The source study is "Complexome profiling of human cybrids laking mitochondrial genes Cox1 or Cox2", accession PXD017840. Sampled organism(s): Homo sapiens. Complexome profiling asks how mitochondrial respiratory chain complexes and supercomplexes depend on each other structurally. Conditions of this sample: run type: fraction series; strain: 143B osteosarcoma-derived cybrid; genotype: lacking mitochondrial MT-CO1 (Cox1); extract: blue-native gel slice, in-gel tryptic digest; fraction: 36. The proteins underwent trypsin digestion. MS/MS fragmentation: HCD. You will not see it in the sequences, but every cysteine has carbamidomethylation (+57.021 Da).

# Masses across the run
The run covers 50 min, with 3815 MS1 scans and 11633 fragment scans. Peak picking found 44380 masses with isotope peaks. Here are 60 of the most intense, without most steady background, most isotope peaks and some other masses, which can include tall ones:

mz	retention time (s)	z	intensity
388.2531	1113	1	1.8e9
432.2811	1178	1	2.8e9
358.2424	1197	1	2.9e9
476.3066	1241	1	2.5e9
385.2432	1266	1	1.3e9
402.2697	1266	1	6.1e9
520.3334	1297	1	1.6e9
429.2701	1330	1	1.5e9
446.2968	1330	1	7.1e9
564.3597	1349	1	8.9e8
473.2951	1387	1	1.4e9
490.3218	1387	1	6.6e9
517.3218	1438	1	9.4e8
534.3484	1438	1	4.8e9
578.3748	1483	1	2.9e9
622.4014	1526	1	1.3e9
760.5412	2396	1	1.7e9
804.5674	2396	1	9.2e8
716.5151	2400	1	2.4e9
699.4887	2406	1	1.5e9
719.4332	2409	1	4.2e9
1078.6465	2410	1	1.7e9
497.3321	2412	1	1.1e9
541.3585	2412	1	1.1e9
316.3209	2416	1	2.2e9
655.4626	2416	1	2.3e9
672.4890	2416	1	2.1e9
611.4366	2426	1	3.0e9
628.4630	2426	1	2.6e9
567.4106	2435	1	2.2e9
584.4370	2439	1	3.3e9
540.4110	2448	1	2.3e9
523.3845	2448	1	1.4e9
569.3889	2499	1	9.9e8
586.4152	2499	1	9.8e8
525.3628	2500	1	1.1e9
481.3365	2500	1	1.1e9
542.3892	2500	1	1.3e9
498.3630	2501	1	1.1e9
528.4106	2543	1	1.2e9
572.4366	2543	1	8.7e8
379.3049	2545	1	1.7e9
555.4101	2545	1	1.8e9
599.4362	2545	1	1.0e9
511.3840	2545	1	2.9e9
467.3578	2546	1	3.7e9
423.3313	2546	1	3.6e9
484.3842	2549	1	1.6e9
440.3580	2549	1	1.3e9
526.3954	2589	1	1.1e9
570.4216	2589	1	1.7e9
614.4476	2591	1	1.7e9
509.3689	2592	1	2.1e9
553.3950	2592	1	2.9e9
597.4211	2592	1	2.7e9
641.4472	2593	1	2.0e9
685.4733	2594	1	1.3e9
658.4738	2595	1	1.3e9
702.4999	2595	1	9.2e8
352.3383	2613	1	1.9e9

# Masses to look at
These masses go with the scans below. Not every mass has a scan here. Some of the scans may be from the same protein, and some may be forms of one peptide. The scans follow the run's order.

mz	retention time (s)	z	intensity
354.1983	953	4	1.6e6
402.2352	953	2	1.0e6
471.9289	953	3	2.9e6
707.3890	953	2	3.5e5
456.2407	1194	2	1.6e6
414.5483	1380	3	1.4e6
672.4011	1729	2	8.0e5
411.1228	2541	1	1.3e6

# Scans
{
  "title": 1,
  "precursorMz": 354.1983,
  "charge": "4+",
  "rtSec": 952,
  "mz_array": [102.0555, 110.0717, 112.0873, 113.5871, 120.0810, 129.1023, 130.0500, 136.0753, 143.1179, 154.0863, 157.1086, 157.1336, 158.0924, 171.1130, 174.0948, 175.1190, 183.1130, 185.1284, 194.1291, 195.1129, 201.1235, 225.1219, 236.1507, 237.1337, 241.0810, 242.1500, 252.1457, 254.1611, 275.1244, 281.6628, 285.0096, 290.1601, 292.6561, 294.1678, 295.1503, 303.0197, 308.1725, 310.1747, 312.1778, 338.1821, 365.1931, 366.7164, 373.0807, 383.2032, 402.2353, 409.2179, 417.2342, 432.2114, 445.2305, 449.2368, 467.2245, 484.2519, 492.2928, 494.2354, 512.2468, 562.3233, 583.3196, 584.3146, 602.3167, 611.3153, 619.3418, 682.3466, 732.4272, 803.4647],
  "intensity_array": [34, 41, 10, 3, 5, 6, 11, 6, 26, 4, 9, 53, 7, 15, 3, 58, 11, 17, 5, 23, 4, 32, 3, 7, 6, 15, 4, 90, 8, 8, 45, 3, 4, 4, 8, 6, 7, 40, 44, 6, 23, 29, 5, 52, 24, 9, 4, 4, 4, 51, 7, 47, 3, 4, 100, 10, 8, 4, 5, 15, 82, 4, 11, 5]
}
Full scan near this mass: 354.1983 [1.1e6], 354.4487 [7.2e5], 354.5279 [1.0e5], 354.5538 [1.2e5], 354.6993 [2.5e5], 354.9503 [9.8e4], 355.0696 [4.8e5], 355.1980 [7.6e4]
Assignments:
102.06,imm. E
110.07,imm. H
112.09,imm. R-NH3
143.12,internal VA-CO
157.11,y1-H2O
157.13,internal AL-CO
158.09,y1-NH3
171.11,internal VA
175.12,y1
185.13,internal AL
225.12,y3^2
236.15,b2-H2O
237.13,b2-NH3
242.15,internal ALG
254.16,b2
275.12,internal HH
281.66,y4^2
294.17,y2-H2O
295.15,y2-NH3
308.17,internal GLH
310.17,y5^2
312.18,y2
365.19,b3-H2O
366.72,y6^2
383.20,b3
402.24,y7^2
432.21,y3-NH3
445.23,internal GLHH
449.24,y3
484.25,a4
494.24,b4-H2O
512.25,b4
562.32,y4
583.32,a5
602.32,y5-NH3
611.32,b5
619.34,y5
682.35,b6
732.43,y6
803.46,y7
Proposed sequence: RPEEVALGLHHR [99%]

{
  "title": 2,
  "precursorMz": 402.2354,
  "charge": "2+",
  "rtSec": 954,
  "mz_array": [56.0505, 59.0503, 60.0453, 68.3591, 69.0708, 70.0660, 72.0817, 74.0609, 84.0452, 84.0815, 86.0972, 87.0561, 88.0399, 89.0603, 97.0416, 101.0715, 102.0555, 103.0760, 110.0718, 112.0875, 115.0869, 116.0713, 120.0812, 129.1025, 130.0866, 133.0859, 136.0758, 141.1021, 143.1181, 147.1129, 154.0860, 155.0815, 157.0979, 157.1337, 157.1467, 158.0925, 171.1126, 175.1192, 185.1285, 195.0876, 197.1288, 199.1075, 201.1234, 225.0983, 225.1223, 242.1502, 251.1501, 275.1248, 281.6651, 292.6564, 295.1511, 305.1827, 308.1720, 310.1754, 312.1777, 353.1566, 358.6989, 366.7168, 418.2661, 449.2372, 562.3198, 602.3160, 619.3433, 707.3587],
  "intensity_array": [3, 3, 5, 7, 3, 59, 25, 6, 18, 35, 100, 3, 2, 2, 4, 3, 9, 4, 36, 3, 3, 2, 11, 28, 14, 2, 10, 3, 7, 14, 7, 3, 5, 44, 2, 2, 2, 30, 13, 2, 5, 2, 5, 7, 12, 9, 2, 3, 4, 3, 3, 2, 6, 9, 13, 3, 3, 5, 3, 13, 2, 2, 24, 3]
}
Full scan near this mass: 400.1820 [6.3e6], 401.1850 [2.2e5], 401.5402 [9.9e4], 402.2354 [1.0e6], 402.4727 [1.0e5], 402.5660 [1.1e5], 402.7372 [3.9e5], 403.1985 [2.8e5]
Relative to scan 1, the neutral mass is about 610.31 Da lighter. The two peak together, so the shorter may have broken off the longer in the ion source. Recurring here: that scan's y1, y2, y3, y4, y4^2, y5, y5^2 and y6^2.
Assignments:
86.10,imm. L/I
110.07,imm. H
112.09,imm. R-NH3
143.12,internal LG-CO
157.13,a2
158.09,y1-NH3
171.11,internal LG
175.12,y1
185.13,b2
242.15,b3
251.15,internal LH
275.12,internal HH
281.67,y4^2
295.15,y2-NH3
308.17,internal GLH
310.18,y5^2
312.18,y2
366.72,y6^2
449.24,y3
562.32,y4
602.32,y5-NH3
619.34,y5
Proposed sequence: ALGLHHR [99%]

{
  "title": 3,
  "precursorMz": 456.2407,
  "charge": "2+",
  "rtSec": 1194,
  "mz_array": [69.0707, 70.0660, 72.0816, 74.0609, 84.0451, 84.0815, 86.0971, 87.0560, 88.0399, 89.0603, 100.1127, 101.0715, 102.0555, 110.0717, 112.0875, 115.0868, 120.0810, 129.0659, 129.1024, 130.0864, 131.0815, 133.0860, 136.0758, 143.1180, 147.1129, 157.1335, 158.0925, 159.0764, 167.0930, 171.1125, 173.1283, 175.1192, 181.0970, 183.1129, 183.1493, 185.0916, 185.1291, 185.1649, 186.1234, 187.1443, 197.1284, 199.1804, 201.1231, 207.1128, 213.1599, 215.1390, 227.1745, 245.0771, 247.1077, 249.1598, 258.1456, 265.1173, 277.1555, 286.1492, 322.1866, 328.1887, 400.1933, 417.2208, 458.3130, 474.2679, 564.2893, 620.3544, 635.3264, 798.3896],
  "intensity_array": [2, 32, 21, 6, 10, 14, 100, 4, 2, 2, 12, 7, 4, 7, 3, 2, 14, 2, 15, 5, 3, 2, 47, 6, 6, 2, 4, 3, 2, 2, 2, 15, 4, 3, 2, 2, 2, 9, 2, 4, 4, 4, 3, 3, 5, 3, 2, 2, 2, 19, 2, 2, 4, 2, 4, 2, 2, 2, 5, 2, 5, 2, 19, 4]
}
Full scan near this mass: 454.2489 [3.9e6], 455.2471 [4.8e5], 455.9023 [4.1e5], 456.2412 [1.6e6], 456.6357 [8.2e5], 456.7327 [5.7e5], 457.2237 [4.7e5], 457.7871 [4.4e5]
Assignments:
84.05,imm. Q-NH3
86.10,imm. L/I
87.06,imm. N
101.07,imm. Q
112.09,imm. R-NH3
120.08,imm. F
136.08,imm. Y
158.09,y1-NH3
175.12,y1
249.16,a2
277.16,b2
286.15,y2-NH3
400.19,y3-NH3
417.22,y3
564.29,y4
635.33,y5
798.39,y6
Proposed sequence: LYAFNQR [95%]

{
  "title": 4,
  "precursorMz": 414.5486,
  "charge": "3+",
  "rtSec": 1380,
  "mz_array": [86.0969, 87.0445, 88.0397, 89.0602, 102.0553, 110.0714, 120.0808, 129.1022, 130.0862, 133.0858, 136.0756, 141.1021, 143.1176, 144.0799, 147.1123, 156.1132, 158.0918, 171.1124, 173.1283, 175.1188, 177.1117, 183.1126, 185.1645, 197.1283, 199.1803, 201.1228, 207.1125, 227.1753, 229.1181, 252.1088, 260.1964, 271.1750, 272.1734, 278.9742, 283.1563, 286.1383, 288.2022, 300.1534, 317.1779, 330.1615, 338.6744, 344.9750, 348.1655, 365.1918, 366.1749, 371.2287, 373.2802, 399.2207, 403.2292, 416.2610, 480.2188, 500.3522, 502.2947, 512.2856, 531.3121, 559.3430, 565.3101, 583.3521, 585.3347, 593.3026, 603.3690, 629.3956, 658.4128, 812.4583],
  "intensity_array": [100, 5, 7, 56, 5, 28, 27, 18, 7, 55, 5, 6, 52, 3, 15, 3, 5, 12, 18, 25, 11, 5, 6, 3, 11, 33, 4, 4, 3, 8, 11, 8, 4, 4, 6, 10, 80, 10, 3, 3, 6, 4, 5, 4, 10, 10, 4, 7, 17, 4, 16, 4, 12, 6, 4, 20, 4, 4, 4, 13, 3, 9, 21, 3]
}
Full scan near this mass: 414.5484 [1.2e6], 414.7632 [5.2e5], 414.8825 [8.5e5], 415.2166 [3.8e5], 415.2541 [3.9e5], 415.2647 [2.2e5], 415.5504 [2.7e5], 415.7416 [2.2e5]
Assignments:
86.10,imm. L/I
88.04,a1
110.07,imm. H
158.09,y1-NH3
175.12,y1
201.12,a2
229.12,b2
252.11,internal HN
271.18,y2-NH3
288.20,y2
348.17,b3-H2O
365.19,internal LHN
366.17,b3
403.23,y3
480.22,b4
502.29,y4
565.31,a5
585.33,y5-CH4SO
593.30,b5
812.46,y7-CH4SO
Proposed sequence: DLHNLM[Oxidation]VDLR [99%]

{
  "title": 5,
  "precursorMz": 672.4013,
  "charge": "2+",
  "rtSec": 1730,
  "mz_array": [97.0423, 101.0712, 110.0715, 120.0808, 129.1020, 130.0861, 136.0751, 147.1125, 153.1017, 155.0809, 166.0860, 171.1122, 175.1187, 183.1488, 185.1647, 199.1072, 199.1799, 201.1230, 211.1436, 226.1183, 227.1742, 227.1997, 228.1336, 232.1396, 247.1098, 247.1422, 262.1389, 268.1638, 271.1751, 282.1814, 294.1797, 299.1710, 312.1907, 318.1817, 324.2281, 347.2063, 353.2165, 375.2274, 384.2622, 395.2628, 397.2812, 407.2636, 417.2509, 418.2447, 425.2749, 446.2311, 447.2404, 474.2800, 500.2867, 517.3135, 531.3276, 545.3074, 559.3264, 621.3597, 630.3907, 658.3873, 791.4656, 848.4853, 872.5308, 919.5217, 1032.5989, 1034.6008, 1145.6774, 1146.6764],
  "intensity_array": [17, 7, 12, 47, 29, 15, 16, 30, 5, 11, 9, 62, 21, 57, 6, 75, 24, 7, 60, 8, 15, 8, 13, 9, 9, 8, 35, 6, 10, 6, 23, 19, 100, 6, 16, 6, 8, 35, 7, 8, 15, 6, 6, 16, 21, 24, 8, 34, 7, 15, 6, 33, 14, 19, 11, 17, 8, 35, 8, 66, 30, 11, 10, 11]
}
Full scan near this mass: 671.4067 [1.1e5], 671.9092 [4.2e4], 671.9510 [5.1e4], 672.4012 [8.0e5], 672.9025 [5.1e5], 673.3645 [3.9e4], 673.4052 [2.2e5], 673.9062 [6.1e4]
Assignments:
120.08,imm. F
129.10,y1-H2O
130.09,y1-NH3
147.11,y1
171.11,a2
183.15,internal PI-CO
199.11,b2
199.18,internal II-CO
211.14,internal PI
227.17,internal II
228.13,internal GGL
247.14,internal FV
262.14,y2
294.18,b3-H2O
299.17,internal IAGG
312.19,b3
318.18,internal GLF
324.23,internal PII
395.26,internal PIIA
397.28,a4
407.26,b4-H2O
417.25,internal GLFV
425.27,b4
621.36,y5
791.47,y7
848.49,y8
919.52,y9
1032.60,y10
Proposed sequence: TPIIAGGLFVIDK [99%]

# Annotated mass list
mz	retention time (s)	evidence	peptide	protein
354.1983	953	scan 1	RPEEVALGLHHR	CCDC51
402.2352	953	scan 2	ALGLHHR	CCDC51
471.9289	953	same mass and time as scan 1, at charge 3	RPEEVALGLHHR	CCDC51
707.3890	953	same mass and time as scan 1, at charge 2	RPEEVALGLHHR	CCDC51
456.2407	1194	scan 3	LYAFNQR	GALNT14
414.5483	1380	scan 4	DLHNLM[Oxidation]VDLR	CCDC51
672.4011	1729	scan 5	TPIIAGGLFVIDK	GALNT14
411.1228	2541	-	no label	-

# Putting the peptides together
- Scans 1, 2 and 4: 3 peptides of Mitochondrial potassium channel (CCDC51, Q96ER9). These scans cover residues 48-59 and 261-270 of its 411 residues.
- Scans 3 and 5: 2 peptides of Polypeptide N-acetylgalactosaminyltransferase 14 (GALNT14, Q96FL9). These scans cover residues 76-82 and 277-289 of its 552 residues.